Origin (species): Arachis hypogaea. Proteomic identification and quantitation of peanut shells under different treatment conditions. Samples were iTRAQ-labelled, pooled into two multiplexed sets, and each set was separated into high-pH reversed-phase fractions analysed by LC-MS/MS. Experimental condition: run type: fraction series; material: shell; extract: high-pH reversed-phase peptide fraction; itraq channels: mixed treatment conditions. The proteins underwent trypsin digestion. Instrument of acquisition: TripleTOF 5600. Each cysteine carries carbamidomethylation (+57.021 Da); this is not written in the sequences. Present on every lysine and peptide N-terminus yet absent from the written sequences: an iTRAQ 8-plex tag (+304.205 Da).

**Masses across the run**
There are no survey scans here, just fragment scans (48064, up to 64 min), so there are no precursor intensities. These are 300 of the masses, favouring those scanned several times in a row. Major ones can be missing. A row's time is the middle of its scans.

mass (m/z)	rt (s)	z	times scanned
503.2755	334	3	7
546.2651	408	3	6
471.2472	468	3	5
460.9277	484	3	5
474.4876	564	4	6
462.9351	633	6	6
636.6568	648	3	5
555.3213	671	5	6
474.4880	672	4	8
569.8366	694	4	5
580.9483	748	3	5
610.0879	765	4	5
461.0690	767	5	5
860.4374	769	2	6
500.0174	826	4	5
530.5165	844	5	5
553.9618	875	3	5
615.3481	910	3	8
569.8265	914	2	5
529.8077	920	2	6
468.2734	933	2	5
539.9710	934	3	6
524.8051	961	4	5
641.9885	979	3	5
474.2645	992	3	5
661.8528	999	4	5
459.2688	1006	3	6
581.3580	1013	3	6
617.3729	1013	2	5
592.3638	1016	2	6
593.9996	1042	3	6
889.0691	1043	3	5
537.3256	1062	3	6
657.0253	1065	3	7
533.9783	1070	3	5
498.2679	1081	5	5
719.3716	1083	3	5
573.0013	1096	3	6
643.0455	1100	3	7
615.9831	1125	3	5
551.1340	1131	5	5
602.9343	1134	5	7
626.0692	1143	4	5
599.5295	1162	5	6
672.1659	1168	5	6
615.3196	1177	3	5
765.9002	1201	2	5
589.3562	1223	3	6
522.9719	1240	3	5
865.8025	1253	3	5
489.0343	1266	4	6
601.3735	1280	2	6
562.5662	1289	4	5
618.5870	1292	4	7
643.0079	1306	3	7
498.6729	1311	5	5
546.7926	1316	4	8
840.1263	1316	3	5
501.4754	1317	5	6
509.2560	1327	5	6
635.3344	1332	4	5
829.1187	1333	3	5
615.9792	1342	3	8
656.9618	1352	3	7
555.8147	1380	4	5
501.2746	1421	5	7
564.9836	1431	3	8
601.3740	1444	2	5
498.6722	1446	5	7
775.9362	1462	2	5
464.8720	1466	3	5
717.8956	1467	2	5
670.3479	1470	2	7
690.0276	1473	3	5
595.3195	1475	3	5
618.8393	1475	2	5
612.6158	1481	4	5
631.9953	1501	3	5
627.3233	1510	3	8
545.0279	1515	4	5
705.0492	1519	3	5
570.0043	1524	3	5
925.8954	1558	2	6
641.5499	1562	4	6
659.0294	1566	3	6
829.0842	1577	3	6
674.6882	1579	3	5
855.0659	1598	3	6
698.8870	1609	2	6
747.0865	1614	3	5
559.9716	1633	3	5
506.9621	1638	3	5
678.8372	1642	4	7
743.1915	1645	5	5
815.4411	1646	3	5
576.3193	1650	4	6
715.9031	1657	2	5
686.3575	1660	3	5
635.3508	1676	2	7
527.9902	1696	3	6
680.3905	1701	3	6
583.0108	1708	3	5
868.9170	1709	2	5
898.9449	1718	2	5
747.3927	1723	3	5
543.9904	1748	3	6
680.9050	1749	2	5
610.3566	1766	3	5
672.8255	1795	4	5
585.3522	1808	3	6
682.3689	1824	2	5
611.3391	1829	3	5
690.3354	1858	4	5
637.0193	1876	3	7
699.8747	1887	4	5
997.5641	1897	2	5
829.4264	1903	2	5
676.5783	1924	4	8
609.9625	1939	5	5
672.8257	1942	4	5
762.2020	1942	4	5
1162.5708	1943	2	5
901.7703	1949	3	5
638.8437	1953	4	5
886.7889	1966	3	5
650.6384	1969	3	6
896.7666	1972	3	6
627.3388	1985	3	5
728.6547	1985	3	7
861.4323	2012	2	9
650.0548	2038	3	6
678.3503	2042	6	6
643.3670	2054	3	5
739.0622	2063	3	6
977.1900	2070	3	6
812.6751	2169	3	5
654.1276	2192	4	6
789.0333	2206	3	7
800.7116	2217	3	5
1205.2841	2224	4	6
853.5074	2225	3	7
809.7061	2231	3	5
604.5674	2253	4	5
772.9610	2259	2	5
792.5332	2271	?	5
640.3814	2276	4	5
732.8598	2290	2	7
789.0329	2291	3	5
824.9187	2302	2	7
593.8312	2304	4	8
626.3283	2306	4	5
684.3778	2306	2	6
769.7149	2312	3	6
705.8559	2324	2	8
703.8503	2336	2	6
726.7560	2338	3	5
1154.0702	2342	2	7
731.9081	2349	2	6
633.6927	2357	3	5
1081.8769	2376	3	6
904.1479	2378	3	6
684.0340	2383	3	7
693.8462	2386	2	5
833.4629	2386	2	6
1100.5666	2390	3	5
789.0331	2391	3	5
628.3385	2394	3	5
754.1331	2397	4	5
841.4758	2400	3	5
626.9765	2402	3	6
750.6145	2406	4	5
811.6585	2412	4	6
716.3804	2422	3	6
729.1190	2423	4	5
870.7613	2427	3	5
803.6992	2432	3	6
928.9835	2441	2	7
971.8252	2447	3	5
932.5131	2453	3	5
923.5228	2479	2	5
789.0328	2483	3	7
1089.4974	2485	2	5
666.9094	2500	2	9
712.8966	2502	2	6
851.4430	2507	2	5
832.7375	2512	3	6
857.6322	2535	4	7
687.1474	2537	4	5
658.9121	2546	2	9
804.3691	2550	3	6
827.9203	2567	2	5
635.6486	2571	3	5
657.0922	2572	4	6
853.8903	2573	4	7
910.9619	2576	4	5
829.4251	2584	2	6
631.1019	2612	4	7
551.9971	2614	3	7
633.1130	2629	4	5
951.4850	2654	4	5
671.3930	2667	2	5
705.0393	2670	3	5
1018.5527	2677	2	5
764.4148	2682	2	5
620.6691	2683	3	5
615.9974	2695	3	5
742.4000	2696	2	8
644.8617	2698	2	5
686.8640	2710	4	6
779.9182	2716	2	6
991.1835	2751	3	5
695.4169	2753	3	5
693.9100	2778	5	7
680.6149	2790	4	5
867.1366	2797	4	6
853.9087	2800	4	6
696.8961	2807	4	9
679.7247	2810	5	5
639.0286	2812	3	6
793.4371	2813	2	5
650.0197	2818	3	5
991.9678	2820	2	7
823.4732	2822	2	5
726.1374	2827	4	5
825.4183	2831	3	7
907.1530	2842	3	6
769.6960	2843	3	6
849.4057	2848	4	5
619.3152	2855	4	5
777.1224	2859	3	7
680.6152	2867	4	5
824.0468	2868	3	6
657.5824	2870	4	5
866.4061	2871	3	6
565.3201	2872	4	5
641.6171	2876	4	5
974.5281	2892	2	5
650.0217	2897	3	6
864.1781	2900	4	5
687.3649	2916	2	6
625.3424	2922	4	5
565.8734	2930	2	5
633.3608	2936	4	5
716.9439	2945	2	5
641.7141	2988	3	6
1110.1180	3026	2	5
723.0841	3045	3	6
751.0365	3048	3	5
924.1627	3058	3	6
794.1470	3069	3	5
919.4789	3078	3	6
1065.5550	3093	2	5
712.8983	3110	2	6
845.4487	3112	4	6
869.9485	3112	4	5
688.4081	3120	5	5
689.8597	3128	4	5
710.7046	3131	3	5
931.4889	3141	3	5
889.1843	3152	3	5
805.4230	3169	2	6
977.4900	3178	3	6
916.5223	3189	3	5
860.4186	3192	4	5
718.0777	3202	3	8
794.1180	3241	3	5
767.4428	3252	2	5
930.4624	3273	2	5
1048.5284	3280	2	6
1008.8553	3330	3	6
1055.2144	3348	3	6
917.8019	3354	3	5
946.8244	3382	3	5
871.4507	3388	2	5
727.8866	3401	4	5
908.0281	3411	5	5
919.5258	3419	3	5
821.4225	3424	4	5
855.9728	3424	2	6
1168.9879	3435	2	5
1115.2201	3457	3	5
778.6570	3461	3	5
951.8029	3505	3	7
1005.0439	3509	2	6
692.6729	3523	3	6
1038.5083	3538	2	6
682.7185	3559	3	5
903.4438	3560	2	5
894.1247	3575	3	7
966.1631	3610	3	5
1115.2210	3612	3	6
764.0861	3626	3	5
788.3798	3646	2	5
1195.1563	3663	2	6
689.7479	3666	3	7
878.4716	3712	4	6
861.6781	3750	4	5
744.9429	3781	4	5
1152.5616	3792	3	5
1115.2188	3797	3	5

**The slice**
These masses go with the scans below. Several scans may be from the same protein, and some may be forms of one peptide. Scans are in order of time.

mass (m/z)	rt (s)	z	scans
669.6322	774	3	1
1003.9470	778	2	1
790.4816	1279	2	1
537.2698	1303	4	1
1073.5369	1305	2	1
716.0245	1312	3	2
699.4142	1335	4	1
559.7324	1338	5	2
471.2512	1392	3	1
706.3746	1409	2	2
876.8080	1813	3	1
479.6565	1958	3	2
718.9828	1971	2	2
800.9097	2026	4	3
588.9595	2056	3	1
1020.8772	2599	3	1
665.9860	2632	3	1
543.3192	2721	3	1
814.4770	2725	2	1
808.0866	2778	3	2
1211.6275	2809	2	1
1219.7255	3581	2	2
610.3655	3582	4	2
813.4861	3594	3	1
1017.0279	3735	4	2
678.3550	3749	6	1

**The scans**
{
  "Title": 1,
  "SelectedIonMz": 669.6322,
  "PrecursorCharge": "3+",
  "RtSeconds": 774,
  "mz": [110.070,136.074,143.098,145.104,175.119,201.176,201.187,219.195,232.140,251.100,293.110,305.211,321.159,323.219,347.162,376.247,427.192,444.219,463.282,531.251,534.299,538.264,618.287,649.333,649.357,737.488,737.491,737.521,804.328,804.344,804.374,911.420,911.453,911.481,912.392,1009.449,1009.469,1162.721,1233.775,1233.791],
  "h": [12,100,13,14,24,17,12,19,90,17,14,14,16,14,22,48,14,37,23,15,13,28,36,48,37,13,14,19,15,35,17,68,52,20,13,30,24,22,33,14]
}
First choice: ASADFDYEGESSPN[Deamidated]GR
Conf.: high
Competing matches: none in contention
Protein: DNA/RNA-binding protein Alba-like domain-containing protein (Ahy_A06g026196, A0A445CJR0)
Peaks accounted for: 175.119: y1 +R, 232.140: y2 +G, 347.162: y3 +N[Deamidated], 444.219: y4 +P, 531.251: y5 +S, 618.287: y6 +S, 804.344: y8 +GE, 376.247: b1 +A, 463.282: b2 +S, 649.357: b4 +AD, 911.453: b6 +FD, 427.192: y4-NH3, 136.074: imm. Y, 305.211: whole tag

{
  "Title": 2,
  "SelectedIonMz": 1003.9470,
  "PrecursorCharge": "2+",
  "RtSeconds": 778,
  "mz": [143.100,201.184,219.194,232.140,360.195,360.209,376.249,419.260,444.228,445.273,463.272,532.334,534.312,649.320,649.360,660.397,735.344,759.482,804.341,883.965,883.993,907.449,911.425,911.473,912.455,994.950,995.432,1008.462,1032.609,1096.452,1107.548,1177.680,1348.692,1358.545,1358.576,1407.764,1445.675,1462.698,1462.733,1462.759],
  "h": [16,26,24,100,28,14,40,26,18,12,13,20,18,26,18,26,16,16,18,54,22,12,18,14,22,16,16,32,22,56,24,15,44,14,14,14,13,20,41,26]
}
Same neutral mass as scan 1, at another charge and at about the same time. Recurring here: scan 1's b1, y2, y4 and y8.
First choice: ASADFDYEGESSPN[Deamidated]GR
Conf.: fairly high
Competing matches: none in contention
Protein: DNA/RNA-binding protein Alba-like domain-containing protein (Ahy_A06g026196, A0A445CJR0)
Peaks accounted for: 232.140: y2 +GR, 444.228: y4 +PN[Deamidated], 804.341: y8, 1096.452: y10 +YE, 1358.545: y12 +FD, 376.249: b1 +A, 534.312: b3 +SA, 911.425: b6 +DFD, 445.273: b2-H2O, 994.950: precursor-H2O(2+), 995.432: precursor-NH3(2+)

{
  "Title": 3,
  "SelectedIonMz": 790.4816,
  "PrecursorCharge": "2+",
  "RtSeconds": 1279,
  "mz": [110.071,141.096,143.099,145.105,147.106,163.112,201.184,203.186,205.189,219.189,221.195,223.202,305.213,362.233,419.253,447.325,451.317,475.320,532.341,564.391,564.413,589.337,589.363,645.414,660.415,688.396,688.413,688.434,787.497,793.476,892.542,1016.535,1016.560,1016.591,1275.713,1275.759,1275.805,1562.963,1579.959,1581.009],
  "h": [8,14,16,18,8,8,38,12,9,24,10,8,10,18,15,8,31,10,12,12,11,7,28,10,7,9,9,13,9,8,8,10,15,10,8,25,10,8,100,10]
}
First choice: GLNVVNDIK
Conf.: fairly high
Competing matches: none in contention
Protein: peroxidase (Ahy_A04g020868, A0A445DIV1)
Peaks accounted for: 451.317: y1 +K, 564.413: y2 +I, 793.476: y4 +ND, 892.542: y5 +V, 362.233: b1 +G, 475.320: b2 +L, 589.363: b3 +N, 688.434: b4 +V, 787.497: b5 +V, 1016.560: b7 +ND, 447.325: a2, 1579.959: precursor, 305.213: whole tag

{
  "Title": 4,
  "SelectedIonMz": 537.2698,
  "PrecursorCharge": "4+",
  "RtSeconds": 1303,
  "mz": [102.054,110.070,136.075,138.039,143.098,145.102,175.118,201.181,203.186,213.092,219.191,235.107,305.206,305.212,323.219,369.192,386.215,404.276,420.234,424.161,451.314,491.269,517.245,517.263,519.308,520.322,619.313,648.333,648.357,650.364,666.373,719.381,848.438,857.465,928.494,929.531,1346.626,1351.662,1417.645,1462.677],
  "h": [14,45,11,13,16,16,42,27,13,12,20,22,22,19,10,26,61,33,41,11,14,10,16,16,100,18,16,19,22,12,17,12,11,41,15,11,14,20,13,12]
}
First choice: VDFEGN[Deamidated]GGHAGAVLMPNR
Conf.: fairly high
Competing matches: none in contention
Protein: Ureidoglycolate hydrolase (Ahy_B09g097930, A0A444XQR9)
Peaks accounted for: 175.118: y1 +R, 386.215: y3 +PN, 517.263: y4 +M, 857.465: y8, 928.494: y9 +A, 1351.662: y14, 404.276: b1 +V, 519.308: b2 +D, 666.373: b3 +F, 1346.626: b11, 1417.645: b12 +A, 369.192: y3-NH3, 1462.677: y15-H2O, 648.357: b3-H2O, 102.054: imm. E, 110.070: imm. H, 305.212: whole tag

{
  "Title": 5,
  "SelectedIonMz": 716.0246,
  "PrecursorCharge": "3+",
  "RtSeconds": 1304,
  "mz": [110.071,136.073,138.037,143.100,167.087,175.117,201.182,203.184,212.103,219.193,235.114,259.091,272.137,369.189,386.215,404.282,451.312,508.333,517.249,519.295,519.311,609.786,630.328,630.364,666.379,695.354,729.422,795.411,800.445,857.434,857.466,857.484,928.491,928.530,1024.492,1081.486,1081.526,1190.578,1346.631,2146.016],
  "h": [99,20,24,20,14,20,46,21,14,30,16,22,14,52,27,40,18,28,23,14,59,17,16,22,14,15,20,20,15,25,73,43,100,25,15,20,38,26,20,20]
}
Same neutral mass as scan 4, at another charge and at about the same time. The peaks in common include scan 4's b1, b2, b3, b11, y1, y3, y8 and y9.
First choice: VDFEGN[Deamidated]GGHAGAVLMPNR
Conf.: fairly high
Competing matches: none in contention
Protein: Ureidoglycolate hydrolase (Ahy_B09g097930, A0A444XQR9)
Peaks accounted for: 175.117: y1 +R, 386.215: y3 +PN, 517.249: y4 +M, 630.328: y5 +L, 729.422: y6 +V, 800.445: y7 +A, 857.466: y8 +G, 928.491: y9 +A, 404.282: b1 +V, 519.311: b2 +D, 666.379: b3 +F, 795.411: b4 +E, 1024.492: b7 +GN[Deamidated]G, 1081.526: b8 +G, 609.786: b9(2+) +H, 1346.631: b11 +AG, 272.137: y2-NH3, 369.189: y3-NH3, 212.103: int. PN, 110.071: imm. H

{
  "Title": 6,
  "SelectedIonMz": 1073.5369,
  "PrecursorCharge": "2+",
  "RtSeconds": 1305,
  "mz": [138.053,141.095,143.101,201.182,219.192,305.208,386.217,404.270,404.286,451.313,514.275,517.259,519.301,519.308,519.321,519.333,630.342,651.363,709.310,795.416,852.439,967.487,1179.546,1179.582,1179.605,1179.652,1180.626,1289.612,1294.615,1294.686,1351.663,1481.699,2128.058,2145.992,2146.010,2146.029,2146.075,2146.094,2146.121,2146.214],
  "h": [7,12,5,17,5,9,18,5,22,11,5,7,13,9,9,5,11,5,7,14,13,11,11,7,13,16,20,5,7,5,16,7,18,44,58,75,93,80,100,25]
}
The same neutral mass as scan 5, at another charge and at about the same time. The peaks in common include scan 5's b1, b2, b4, y3, y4 and y5.
First choice: VDFEGN[Deamidated]GGHAGAVLMPNR
Conf.: high
Competing matches: none in contention
Protein: Ureidoglycolate hydrolase (Ahy_B09g097930, A0A444XQR9)
Peaks accounted for: 386.217: y3 +PNR, 517.259: y4 +M, 630.342: y5 +L, 1179.605: y12, 1294.615: y13 +N[Deamidated], 1351.663: y14 +G, 404.286: b1 +V, 519.308: b2 +D, 795.416: b4 +FE, 852.439: b5 +G, 1289.612: b10, 2146.075: precursor

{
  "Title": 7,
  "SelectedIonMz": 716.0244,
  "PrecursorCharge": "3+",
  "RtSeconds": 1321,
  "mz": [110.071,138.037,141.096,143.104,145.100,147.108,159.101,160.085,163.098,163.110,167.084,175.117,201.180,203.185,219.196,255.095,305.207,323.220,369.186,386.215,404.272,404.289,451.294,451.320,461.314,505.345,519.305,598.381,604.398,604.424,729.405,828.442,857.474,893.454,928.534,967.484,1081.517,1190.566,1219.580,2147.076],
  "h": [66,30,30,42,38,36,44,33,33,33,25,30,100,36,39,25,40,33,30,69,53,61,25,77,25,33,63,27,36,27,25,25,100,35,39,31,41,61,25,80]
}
The same precursor as scan 5 and at about the same time. Shared peaks include that scan's b1, b2, b8, y1, y3, y6 and y8.
First choice: VDFEGN[Deamidated]GGHAGAVLMPNR
Conf.: fairly high
Competing matches: none in contention
Protein: Ureidoglycolate hydrolase (Ahy_B09g097930, A0A444XQR9)
Peaks accounted for: 175.117: y1 +R, 386.215: y3 +PN, 729.405: y6 +VLM, 857.474: y8 +GA, 404.289: b1 +V, 519.305: b2 +D, 967.484: b6, 1081.517: b8 +GG, 369.186: y3-NH3, 110.071: imm. H

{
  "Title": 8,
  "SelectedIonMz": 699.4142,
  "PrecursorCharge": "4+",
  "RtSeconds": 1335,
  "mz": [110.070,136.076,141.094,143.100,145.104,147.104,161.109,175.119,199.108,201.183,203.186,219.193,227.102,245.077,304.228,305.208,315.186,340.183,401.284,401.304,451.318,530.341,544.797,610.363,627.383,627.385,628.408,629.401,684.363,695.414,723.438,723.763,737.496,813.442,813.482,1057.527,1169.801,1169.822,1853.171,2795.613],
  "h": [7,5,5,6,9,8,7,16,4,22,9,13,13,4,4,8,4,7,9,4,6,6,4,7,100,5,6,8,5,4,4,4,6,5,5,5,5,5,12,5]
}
First choice: KKPTLGSLDEADPELLR
Conf.: fairly high
Competing matches: none in contention
Protein: Uncharacterized protein (Ahy_A06g030077, A0A445CV56)
Peaks accounted for: 175.119: y1 +R, 401.284: y3 +LL, 627.383: y5 +PE, 813.442: y7 +AD, 1057.527: y9 +DE, 1169.822: b2 +KK, 1853.171: b9, 723.438: b12(3+) +EAD, 610.363: y5-NH3, 199.108: int. PT, 227.102: int. PE, 245.077: int. DE

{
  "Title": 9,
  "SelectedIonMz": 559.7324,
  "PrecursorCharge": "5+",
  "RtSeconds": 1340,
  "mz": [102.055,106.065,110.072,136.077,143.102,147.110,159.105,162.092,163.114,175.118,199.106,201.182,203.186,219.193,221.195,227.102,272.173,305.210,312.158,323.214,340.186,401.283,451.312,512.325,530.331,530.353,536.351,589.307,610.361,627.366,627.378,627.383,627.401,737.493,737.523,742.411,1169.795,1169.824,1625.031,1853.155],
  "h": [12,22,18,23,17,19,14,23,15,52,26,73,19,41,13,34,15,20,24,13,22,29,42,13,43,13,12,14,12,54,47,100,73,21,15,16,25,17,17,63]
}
The same neutral mass as scan 8, in a different charge state and at about the same time. Shared peaks include scan 8's b2, b9, y1, y3 and y5.
First choice: KKPTLGSLDEADPELLR
Conf.: high
Competing matches: none in contention
Protein: Uncharacterized protein (Ahy_A06g030077, A0A445CV56)
Peaks accounted for: 175.118: y1 +R, 401.283: y3 +LL, 530.331: y4 +E, 627.383: y5 +P, 742.411: y6 +D, 737.523: b1 +K, 1169.824: b2 +K, 1625.031: b7, 1853.155: b9 +LD, 512.325: y4-H2O, 610.361: y5-NH3, 340.186: int. PEL, 102.055: imm. E

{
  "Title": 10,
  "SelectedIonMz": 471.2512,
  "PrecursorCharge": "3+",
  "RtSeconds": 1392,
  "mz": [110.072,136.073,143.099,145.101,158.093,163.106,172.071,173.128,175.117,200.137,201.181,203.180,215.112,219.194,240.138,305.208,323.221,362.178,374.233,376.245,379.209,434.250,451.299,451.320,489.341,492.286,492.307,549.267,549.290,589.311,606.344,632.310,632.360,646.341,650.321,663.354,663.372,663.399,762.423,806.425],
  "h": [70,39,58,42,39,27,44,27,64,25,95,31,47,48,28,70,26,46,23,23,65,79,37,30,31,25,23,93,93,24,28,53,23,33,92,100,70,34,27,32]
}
First choice: EDTVGNIFGR
Conf.: high
Competing matches: none in contention
Protein: Ureidoglycolate hydrolase (Ahy_B09g097930, A0A444XQR9)
Peaks accounted for: 175.117: y1 +R, 379.209: y3 +FG, 492.286: y4 +I, 606.344: y5 +N, 663.354: y6 +G, 762.423: y7 +V, 434.250: b1 +E, 549.290: b2 +D, 650.321: b3 +T, 806.425: b5 +VG, 158.093: y1-NH3, 215.112: y2-NH3, 362.178: y3-NH3, 589.311: y5-NH3, 646.341: y6-NH3, 632.310: b3-H2O, 172.071: int. GN

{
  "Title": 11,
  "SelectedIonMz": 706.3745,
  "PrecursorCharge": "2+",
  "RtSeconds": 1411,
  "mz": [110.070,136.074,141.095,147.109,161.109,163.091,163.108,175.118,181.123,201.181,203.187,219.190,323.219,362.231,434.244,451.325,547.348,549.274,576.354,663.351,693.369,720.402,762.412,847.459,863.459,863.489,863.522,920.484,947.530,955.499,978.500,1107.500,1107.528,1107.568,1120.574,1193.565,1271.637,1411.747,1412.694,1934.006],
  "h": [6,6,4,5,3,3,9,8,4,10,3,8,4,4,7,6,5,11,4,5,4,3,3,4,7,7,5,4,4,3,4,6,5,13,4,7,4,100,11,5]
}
Same neutral mass as scan 10, at another charge and at about the same time. The peaks in common include that scan's b1, y1, y6 and y7.
First choice: EDTVGNIFGR
Conf.: fairly high
Competing matches: none in contention
Protein: Ureidoglycolate hydrolase (Ahy_B09g097930, A0A444XQR9)
Peaks accounted for: 175.118: y1 +R, 663.351: y6, 762.412: y7 +V, 863.459: y8 +T, 978.500: y9 +D, 434.244: b1 +E, 549.274: b2 +D

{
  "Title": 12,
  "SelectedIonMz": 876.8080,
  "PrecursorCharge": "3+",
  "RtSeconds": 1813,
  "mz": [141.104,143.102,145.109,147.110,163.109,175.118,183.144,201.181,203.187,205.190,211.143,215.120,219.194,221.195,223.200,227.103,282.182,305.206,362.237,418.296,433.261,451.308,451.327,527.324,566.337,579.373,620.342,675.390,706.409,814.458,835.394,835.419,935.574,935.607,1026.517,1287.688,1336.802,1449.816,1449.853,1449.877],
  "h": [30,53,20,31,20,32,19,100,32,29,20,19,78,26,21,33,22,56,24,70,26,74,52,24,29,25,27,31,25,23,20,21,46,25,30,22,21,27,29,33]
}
First choice: GGPGTTVANLDLTTPDTFDK
Conf.: low
Competing matches: none in contention
Protein: peroxidase (Ahy_A04g020868, A0A445DIV1), if the peptide is right
Peaks accounted for: 451.327: y1 +K, 566.337: y2 +D, 814.458: y4 +TF, 362.237: b1 +G, 1287.688: b11

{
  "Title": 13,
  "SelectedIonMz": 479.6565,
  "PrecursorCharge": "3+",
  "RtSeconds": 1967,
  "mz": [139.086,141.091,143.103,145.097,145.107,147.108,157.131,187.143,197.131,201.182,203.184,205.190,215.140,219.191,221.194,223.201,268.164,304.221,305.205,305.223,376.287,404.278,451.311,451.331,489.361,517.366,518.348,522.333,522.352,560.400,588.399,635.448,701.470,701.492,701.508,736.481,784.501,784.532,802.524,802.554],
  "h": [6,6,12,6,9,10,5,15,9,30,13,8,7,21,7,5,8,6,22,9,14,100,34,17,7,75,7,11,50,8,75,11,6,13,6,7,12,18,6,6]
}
First choice: VLALTLAK
Conf.: high
Competing matches: none in contention
Protein: Ureidoglycolate hydrolase (Ahy_B09g097930, A0A444XQR9)
Peaks accounted for: 451.311: y1 +K, 522.352: y2 +A, 635.448: y3 +L, 736.481: y4 +T, 404.278: b1 +V, 517.366: b2 +L, 588.399: b3 +A, 701.492: b4 +L, 802.524: b5 +T, 784.532: b5-H2O, 376.287: a1, 489.361: a2, 560.400: a3, 187.143: int. LT-CO, 215.140: int. LT

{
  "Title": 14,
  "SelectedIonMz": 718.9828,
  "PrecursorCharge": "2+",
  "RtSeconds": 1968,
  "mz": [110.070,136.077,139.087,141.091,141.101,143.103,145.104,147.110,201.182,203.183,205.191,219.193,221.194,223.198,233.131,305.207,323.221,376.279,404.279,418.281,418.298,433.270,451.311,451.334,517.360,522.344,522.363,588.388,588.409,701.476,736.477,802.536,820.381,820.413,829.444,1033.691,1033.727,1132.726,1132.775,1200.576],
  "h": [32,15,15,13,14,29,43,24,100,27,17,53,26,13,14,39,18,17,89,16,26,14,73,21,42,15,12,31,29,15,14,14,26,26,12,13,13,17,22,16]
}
Same neutral mass as scan 13, at another charge and at about the same time. Shared peaks include scan 13's b1, b2, b3, b4, b5, y1, y2 and y4.
First choice: VLALTLAK
Conf.: high
Competing matches: none in contention
Protein: Ureidoglycolate hydrolase (Ahy_B09g097930, A0A444XQR9)
Peaks accounted for: 451.311: y1 +K, 522.363: y2 +A, 736.477: y4 +TL, 1033.691: y7 +LAL, 404.279: b1 +V, 517.360: b2 +L, 588.409: b3 +A, 701.476: b4 +L, 802.536: b5 +T, 376.279: a1

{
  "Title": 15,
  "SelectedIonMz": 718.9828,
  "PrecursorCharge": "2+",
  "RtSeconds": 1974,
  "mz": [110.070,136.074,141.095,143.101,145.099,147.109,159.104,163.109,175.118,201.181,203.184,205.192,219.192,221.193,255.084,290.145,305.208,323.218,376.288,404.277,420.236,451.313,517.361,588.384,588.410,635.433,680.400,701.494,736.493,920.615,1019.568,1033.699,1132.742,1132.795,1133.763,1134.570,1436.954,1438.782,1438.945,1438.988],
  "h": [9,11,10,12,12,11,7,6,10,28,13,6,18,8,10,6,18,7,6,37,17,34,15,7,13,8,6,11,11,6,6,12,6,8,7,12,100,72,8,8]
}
The same precursor as scan 14 and at about the same time. Shared peaks include that scan's b1, b2, b3, y1, y4 and y7.
First choice: VLALTLAK
Conf.: high
Competing matches: none in contention
Protein: Ureidoglycolate hydrolase (Ahy_B09g097930, A0A444XQR9)
Peaks accounted for: 451.313: y1 +K, 635.433: y3 +LA, 736.493: y4 +T, 920.615: y6 +AL, 1033.699: y7 +L, 404.277: b1 +V, 517.361: b2 +L, 588.410: b3 +A, 701.494: b4 +L, 376.288: a1

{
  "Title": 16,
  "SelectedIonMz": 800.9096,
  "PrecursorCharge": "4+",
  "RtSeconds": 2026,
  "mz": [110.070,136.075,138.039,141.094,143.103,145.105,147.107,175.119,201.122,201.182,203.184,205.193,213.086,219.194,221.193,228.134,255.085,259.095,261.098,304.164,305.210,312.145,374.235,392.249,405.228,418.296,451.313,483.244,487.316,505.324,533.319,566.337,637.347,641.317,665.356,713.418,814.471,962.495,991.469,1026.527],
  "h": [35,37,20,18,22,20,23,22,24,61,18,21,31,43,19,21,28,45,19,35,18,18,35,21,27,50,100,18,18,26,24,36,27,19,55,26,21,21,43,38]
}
First choice: SLCPN[Deamidated]GGPGTTVANLDLTTPDTFDK
Conf.: fairly high
Competing matches: none in contention
Protein: peroxidase (Ahy_A04g020868, A0A445DIV1)
Peaks accounted for: 451.313: y1 +K, 566.337: y2 +D, 713.418: y3 +F, 814.471: y4 +T, 1026.527: y6 +PD, 392.249: b1 +S, 505.324: b2 +L, 665.356: b3 +C, 991.469: b7, 487.316: b2-H2O, 637.347: a3, 305.210: whole tag

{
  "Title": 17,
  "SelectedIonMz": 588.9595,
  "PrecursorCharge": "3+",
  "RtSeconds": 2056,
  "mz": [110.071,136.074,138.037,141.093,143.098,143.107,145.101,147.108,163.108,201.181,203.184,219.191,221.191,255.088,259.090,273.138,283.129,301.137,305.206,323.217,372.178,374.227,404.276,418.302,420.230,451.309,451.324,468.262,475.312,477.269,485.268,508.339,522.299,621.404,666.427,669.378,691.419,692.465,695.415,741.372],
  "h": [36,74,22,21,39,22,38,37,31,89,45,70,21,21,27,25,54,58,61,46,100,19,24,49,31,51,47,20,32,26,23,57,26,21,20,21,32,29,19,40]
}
First choice: SSFDPEEFALYR
Conf.: medium
Competing matches: none in contention
Protein: Arginyl-tRNA--protein transferase (Ahy_A10g049732, A0A445B7U3), if the peptide is right
Peaks accounted for: 522.299: y4, 669.378: y5 +F, 741.372: b4, 136.074: imm. Y

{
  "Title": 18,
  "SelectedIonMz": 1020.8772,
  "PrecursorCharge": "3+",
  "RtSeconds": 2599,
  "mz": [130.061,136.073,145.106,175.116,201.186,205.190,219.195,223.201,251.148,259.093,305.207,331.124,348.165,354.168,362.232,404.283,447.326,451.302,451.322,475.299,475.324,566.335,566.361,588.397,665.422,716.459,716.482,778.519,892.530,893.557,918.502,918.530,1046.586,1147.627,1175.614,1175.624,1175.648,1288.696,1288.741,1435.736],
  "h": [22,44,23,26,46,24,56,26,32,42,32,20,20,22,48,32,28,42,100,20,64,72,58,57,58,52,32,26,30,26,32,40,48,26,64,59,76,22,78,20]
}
First choice: GLLQSDQELFSTSGADTIDIVN[Deamidated]K
Conf.: medium
Competing matches: GLLQSDQELFSTSGADTIDIVNK as its M+1 isotope - very low
The 1 Da shift has two readings: isotope or deamidation.
Protein: peroxidase (Ahy_A04g020868, A0A445DIV1)
Fragments explained for the leading candidate: 451.322: y1 +K, 566.335: y2 +N[Deamidated], 665.422: y3 +V, 362.232: b1 +G, 475.324: b2 +L, 588.397: b3 +L, 716.459: b4 +Q, 918.530: b6 +SD, 1046.586: b7 +Q, 1175.624: b8 +E, 1288.696: b9 +L, 447.326: a2, 1147.627: a8, 331.124: int. QSD

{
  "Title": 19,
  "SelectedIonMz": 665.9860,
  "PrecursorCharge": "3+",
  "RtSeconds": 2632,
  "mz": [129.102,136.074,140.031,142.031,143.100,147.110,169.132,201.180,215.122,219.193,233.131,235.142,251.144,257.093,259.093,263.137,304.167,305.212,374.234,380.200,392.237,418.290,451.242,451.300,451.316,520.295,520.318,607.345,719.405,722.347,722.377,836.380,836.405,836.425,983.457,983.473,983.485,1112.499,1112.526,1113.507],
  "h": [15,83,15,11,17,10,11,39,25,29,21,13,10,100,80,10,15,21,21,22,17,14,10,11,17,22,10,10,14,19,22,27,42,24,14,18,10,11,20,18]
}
First choice: no peptide assigned

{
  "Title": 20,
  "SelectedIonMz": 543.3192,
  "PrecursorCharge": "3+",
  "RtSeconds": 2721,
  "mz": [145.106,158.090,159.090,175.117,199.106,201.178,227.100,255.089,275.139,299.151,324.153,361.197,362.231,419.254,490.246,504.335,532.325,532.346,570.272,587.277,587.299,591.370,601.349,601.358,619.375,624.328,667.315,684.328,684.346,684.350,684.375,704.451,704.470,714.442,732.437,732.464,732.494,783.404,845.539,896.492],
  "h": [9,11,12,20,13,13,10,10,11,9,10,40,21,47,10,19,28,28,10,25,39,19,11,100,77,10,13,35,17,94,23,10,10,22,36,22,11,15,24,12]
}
First choice: GGLSILVPPEWR
Conf.: high
Competing matches: none in contention
Protein: Arachin Ahy-3 (Q647H2)
Peaks accounted for: 175.117: y1 +R, 361.197: y2 +W, 490.246: y3 +E, 587.299: y4 +P, 684.346: y5 +P, 783.404: y6 +V, 896.492: y7 +L, 362.231: b1 +G, 419.254: b2 +G, 532.346: b3 +L, 619.375: b4 +S, 732.464: b5 +I, 845.539: b6 +L, 158.090: y1-NH3, 570.272: y4-NH3, 667.315: y5-NH3, 601.358: b4-H2O, 714.442: b5-H2O, 504.335: a3, 199.106: int. PE-CO, 227.100: int. PE, 324.153: int. PPE, 159.090: imm. W

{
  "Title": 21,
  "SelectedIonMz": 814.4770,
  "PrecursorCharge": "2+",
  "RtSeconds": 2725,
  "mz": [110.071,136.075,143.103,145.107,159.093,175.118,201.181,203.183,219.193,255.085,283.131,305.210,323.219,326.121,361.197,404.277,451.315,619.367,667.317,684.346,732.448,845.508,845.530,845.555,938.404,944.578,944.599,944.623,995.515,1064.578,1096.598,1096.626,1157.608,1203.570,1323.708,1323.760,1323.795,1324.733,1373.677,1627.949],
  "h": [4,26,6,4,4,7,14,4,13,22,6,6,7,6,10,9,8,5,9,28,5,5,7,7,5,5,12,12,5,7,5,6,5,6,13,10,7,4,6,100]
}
The same neutral mass as scan 20, at another charge and at about the same time. The peaks in common include that scan's b4, b5, b6, y1, y2 and y5.
First choice: GGLSILVPPEWR
Conf.: high
Competing matches: none in contention
Protein: Arachin Ahy-3 (Q647H2)
Peaks accounted for: 175.118: y1 +R, 361.197: y2 +W, 684.346: y5 +PPE, 1096.626: y9, 619.367: b4, 732.448: b5 +I, 845.530: b6 +L, 944.599: b7 +V, 667.317: y5-NH3, 159.093: imm. W, 305.210: whole tag

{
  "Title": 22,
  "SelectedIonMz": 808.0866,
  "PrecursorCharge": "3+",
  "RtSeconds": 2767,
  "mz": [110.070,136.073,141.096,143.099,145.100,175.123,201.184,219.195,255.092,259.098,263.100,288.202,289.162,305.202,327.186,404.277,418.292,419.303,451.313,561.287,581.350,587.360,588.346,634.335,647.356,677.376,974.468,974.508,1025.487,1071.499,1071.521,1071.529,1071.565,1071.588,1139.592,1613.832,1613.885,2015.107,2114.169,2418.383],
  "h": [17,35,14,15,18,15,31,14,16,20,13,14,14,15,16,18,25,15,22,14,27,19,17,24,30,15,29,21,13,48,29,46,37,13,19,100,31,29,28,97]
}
First choice: NNNPFTFLVPPQDSQMIR
Conf.: fairly high
Competing matches: none in contention
Protein: Arachin Ahy-3 (Q647H2)
Peaks accounted for: 288.202: y2 +IR, 634.335: y5 +SQM, 974.468: y8 +PQD, 1071.521: y9 +P, 974.508: b6-H2O

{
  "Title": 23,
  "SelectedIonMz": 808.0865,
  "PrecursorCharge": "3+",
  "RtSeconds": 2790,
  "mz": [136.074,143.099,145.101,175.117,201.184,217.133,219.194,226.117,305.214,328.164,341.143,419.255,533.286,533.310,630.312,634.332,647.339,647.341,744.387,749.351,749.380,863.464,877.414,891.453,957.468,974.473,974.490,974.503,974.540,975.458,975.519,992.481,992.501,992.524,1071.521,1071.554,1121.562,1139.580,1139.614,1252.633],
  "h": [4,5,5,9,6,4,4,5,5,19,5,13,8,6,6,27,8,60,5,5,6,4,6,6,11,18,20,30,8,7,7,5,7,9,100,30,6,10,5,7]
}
Same precursor as scan 22 and at about the same time. The peaks in common include that scan's y5, y8 and y9.
First choice: NNNPFTFLVPPQDSQMIR
Conf.: high
Competing matches: none in contention
Protein: Arachin Ahy-3 (Q647H2)
Peaks accounted for: 175.117: y1 +R, 634.332: y5, 749.351: y6 +D, 877.414: y7 +Q, 974.473: y8 +P, 1071.521: y9 +P, 419.255: b1 +N, 533.286: b2 +N, 647.341: b3 +N, 744.387: b4 +P, 891.453: b5 +F, 992.501: b6 +T, 1139.580: b7 +F, 1252.633: b8 +L, 630.312: b3-NH3, 974.503: b6-H2O, 1121.562: b7-H2O, 863.464: a5, 226.117: int. PQ, 341.143: int. PQD

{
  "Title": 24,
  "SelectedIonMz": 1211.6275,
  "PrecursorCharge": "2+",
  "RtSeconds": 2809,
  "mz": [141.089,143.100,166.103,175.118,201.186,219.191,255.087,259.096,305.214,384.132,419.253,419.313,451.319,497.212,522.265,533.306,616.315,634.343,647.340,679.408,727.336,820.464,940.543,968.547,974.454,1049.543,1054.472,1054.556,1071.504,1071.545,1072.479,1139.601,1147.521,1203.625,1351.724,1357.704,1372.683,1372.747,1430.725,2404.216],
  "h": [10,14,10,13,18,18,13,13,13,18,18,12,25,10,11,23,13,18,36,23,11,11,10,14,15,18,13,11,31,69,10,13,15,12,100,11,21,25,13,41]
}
The same neutral mass as scan 22, in a different charge state. The peaks in common include that scan's y5, y8 and y9.
First choice: NNNPFTFLVPPQDSQMIR
Conf.: high
Competing matches: none in contention
Protein: Arachin Ahy-3 (Q647H2)
Peaks accounted for: 175.118: y1 +R, 634.343: y5, 974.454: y8 +PQD, 1071.545: y9 +P, 1430.725: y12 +FLV, 419.253: b1 +N, 533.306: b2 +N, 647.340: b3 +N, 1139.601: b7, 1351.724: b9 +LV, 616.315: y5-H2O, 305.214: whole tag

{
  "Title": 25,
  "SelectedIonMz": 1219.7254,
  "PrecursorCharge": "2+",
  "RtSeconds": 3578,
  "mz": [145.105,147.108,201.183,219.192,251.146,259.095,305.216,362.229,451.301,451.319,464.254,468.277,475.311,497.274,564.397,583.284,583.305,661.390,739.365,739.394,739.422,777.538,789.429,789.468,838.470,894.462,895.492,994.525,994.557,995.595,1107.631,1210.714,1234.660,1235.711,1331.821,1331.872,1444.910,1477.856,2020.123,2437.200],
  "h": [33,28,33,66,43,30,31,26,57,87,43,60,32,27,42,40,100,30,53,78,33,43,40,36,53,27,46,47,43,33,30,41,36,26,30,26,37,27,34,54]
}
First choice: YDGVVGVLGAIEAINVLK
Conf.: high
Competing matches: none in contention
Protein: Ureidoglycolate hydrolase (Ahy_B09g097930, A0A444XQR9)
Peaks accounted for: 451.319: y1 +K, 564.397: y2 +L, 1331.821: y10, 1444.910: y11 +L, 468.277: b1 +Y, 583.305: b2 +D, 739.394: b4 +GV, 838.470: b5 +V, 895.492: b6 +G, 994.557: b7 +V, 1107.631: b8 +L, 1235.711: b10 +GA, 1210.714: precursor-H2O(2+), 305.216: whole tag

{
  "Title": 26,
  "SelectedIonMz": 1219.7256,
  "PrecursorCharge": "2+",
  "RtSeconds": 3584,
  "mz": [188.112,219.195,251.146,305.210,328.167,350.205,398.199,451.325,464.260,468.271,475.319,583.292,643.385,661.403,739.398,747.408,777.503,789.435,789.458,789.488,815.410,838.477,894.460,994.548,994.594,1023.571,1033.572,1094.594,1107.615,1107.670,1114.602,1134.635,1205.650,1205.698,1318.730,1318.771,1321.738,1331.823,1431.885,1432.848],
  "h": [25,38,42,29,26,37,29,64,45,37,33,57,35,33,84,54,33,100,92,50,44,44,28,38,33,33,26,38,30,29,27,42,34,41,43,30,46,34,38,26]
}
The same precursor as scan 25 and at about the same time. Recurring here: that scan's b1, b2, b4, b5, b7, b8, y1 and y10.
First choice: YDGVVGVLGAIEAINVLK
Conf.: fairly high
Competing matches: none in contention
Protein: Ureidoglycolate hydrolase (Ahy_B09g097930, A0A444XQR9)
Peaks accounted for: 451.325: y1 +K, 777.503: y4 +NVL, 1331.823: y10, 468.271: b1 +Y, 583.292: b2 +D, 739.398: b4 +GV, 838.477: b5 +V, 994.548: b7 +GV, 1107.615: b8 +L, 305.210: whole tag

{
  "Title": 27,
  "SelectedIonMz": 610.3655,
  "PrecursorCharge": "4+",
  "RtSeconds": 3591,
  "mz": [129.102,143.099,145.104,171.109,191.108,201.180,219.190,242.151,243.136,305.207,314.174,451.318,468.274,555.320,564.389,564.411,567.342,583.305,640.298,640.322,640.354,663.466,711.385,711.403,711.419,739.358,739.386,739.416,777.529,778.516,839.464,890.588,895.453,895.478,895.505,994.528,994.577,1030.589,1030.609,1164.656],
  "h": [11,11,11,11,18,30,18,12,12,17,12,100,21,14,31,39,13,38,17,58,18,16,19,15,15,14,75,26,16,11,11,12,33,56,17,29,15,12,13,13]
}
Same neutral mass as scan 25, at another charge and at about the same time. The peaks in common include that scan's b1, b2, b4, b6, y1 and y2.
First choice: YDGVVGVLGAIEAINVLK
Conf.: high
Competing matches: none in contention
Protein: Ureidoglycolate hydrolase (Ahy_B09g097930, A0A444XQR9)
Peaks accounted for: 451.318: y1 +K, 564.411: y2 +L, 663.466: y3 +V, 777.529: y4 +N, 890.588: y5 +I, 468.274: b1 +Y, 583.305: b2 +D, 640.322: b3 +G, 739.386: b4 +V, 895.478: b6 +VG, 1164.656: b9 +VLG, 242.151: int. LGA

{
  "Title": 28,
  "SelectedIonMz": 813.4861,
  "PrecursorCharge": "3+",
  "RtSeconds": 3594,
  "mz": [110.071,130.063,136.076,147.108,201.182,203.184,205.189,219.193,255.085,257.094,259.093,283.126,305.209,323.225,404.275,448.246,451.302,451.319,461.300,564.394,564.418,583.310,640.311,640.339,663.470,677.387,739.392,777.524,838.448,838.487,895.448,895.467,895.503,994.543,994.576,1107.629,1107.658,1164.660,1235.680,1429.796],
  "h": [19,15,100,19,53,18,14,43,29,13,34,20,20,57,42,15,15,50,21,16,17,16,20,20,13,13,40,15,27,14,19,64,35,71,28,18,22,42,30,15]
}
Same neutral mass as scan 26, at another charge and at about the same time. Recurring here: scan 26's b4, b7, b8 and y1.
First choice: YDGVVGVLGAIEAINVLK
Conf.: high
Competing matches: none in contention
Protein: Ureidoglycolate hydrolase (Ahy_B09g097930, A0A444XQR9)
Peaks accounted for: 451.319: y1 +K, 564.394: y2 +L, 663.470: y3 +V, 777.524: y4 +N, 583.310: b2 +YD, 739.392: b4 +GV, 838.448: b5 +V, 895.467: b6 +G, 994.543: b7 +V, 1107.629: b8 +L, 1164.660: b9 +G, 1235.680: b10 +A, 136.076: imm. Y

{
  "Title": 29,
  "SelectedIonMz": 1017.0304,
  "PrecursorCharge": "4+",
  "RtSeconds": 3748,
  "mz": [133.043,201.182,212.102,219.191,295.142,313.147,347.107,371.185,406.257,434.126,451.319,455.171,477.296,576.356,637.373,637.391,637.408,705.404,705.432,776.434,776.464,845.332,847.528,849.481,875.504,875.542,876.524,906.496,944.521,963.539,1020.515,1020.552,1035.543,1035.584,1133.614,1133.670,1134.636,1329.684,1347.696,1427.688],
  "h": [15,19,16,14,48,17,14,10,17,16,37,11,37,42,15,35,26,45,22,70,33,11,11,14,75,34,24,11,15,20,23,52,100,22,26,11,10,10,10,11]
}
First choice: TAVEAVCPNTVSCADILALAAEIASVLGGGPDWK as its M+1 isotope
Conf.: medium
Competing matches: TAVEAVCPN[Deamidated]TVSCADILALAAEIASVLGGGPDWK - very low
The 1 Da shift has two readings: isotope or deamidation.
Protein: peroxidase (Ahy_A04g020868, A0A445DIV1)
Fragments explained for the leading candidate: 451.319: y1 +K, 637.391: y2 +W, 849.481: y4 +PD, 906.496: y5 +G, 963.539: y6 +G, 1020.552: y7 +G, 1133.614: y8 +L, 944.521: y16(2+), 406.257: b1 +T, 477.296: b2 +A, 576.356: b3 +V, 705.404: b4 +E, 776.434: b5 +A, 875.504: b6 +V, 1035.543: b7 +C, 1347.696: b10 +PNT, 1329.684: b10-H2O, 212.102: int. PN, 313.147: int. PNT, 133.043: imm. C(cam)

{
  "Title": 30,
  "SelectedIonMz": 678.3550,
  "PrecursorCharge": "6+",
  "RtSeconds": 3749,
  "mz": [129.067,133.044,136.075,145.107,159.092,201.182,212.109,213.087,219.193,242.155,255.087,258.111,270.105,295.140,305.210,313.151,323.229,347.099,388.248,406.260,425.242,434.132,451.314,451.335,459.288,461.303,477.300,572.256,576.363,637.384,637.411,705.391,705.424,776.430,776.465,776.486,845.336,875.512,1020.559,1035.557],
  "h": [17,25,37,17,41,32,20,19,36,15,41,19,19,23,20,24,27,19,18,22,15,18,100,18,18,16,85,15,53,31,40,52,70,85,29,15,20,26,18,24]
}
First choice: TAVEAVCPN[Deamidated]TVSCADILALAAEIASVLGGGPDWK
Conf.: low
Competing matches: TAVEAVCPNTVSCADILALAAEIASVLGGGPDWK as its M+1 isotope - very low
The 1 Da shift has two readings: isotope or deamidation.
Protein: peroxidase (Ahy_A04g020868, A0A445DIV1), if the peptide is right
Fragments explained for the leading candidate: 451.314: y1 +K, 425.242: y4(2+) +PDW, 1020.559: y7 +GGG, 406.260: b1 +T, 477.300: b2 +A, 576.363: b3 +V, 875.512: b6 +EAV, 1035.557: b7 +C, 459.288: b2-H2O, 347.099: int. CAD, 434.132: int. SCAD, 133.044: imm. C(cam), 159.092: imm. W, 305.210: whole tag

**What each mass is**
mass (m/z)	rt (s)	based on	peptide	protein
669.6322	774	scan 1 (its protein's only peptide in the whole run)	ASADFDYEGESSPN[Deamidated]GR	DNA/RNA-binding protein Alba-like domain-containing protein (A0A445CJR0) (rests on one peptide)
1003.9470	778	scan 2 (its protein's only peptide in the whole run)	ASADFDYEGESSPN[Deamidated]GR	DNA/RNA-binding protein Alba-like domain-containing protein (A0A445CJR0) (rests on one peptide)
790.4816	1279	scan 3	GLNVVNDIK	peroxidase (A0A445DIV1)
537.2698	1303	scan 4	VDFEGN[Deamidated]GGHAGAVLMPNR	Ureidoglycolate hydrolase (A0A444XQR9)
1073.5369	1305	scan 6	VDFEGN[Deamidated]GGHAGAVLMPNR	Ureidoglycolate hydrolase (A0A444XQR9)
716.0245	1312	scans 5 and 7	VDFEGN[Deamidated]GGHAGAVLMPNR	Ureidoglycolate hydrolase (A0A444XQR9)
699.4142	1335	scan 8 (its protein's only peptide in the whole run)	KKPTLGSLDEADPELLR	Uncharacterized protein (A0A445CV56) (rests on one peptide)
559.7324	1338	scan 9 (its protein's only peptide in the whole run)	KKPTLGSLDEADPELLR	Uncharacterized protein (A0A445CV56) (rests on one peptide)
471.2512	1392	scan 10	EDTVGNIFGR	Ureidoglycolate hydrolase (A0A444XQR9)
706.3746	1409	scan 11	EDTVGNIFGR	Ureidoglycolate hydrolase (A0A444XQR9)
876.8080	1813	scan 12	GGPGTTVANLDLTTPDTFDK (uncertain)	peroxidase (A0A445DIV1), if the peptide is right
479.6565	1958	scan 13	VLALTLAK	Ureidoglycolate hydrolase (A0A444XQR9)
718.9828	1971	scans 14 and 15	VLALTLAK	Ureidoglycolate hydrolase (A0A444XQR9)
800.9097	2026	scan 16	SLCPN[Deamidated]GGPGTTVANLDLTTPDTFDK	peroxidase (A0A445DIV1)
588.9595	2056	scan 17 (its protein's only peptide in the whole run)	SSFDPEEFALYR (uncertain)	Arginyl-tRNA--protein transferase (A0A445B7U3), if the peptide is right (rests on one peptide)
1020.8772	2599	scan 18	GLLQSDQELFSTSGADTIDIVN[Deamidated]K (uncertain)	peroxidase (A0A445DIV1)
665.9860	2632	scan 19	unassigned	-
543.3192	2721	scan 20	GGLSILVPPEWR	Arachin Ahy-3 (Q647H2)
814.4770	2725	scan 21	GGLSILVPPEWR	Arachin Ahy-3 (Q647H2)
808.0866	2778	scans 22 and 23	NNNPFTFLVPPQDSQMIR	Arachin Ahy-3 (Q647H2)
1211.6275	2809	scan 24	NNNPFTFLVPPQDSQMIR	Arachin Ahy-3 (Q647H2)
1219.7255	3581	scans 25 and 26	YDGVVGVLGAIEAINVLK	Ureidoglycolate hydrolase (A0A444XQR9)
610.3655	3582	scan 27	YDGVVGVLGAIEAINVLK	Ureidoglycolate hydrolase (A0A444XQR9)
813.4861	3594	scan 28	YDGVVGVLGAIEAINVLK	Ureidoglycolate hydrolase (A0A444XQR9)
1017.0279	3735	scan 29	TAVEAVCPNTVSCADILALAAEIASVLGGGPDWK as its M+1 isotope (uncertain)	peroxidase (A0A445DIV1)
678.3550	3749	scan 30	TAVEAVCPN[Deamidated]TVSCADILALAAEIASVLGGGPDWK (only a guess)	peroxidase (A0A445DIV1), if the peptide is right

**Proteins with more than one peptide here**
- Scans 3, 16, 18 and 29: 4 peptides of peroxidase (Ahy_A04g020868, A0A445DIV1). These scans cover residues 233-257, 268-290 and 469-511 of its 1189 residues. Scans 12 and 30 may belong here too.
- Scans 4, 5, 6, 7, 10, 11, 13, 14, 15, 25, 26, 27 and 28: 4 peptides of Ureidoglycolate hydrolase (Ahy_B09g097930, A0A444XQR9). These scans cover residues 141-150, 176-193, 308-325 and 491-498 of its 502 residues.
- Scans 20, 21, 22, 23 and 24: 2 peptides of Arachin Ahy-3 (Q647H2). These scans cover residues 272-283 and 464-481 of its 484 residues.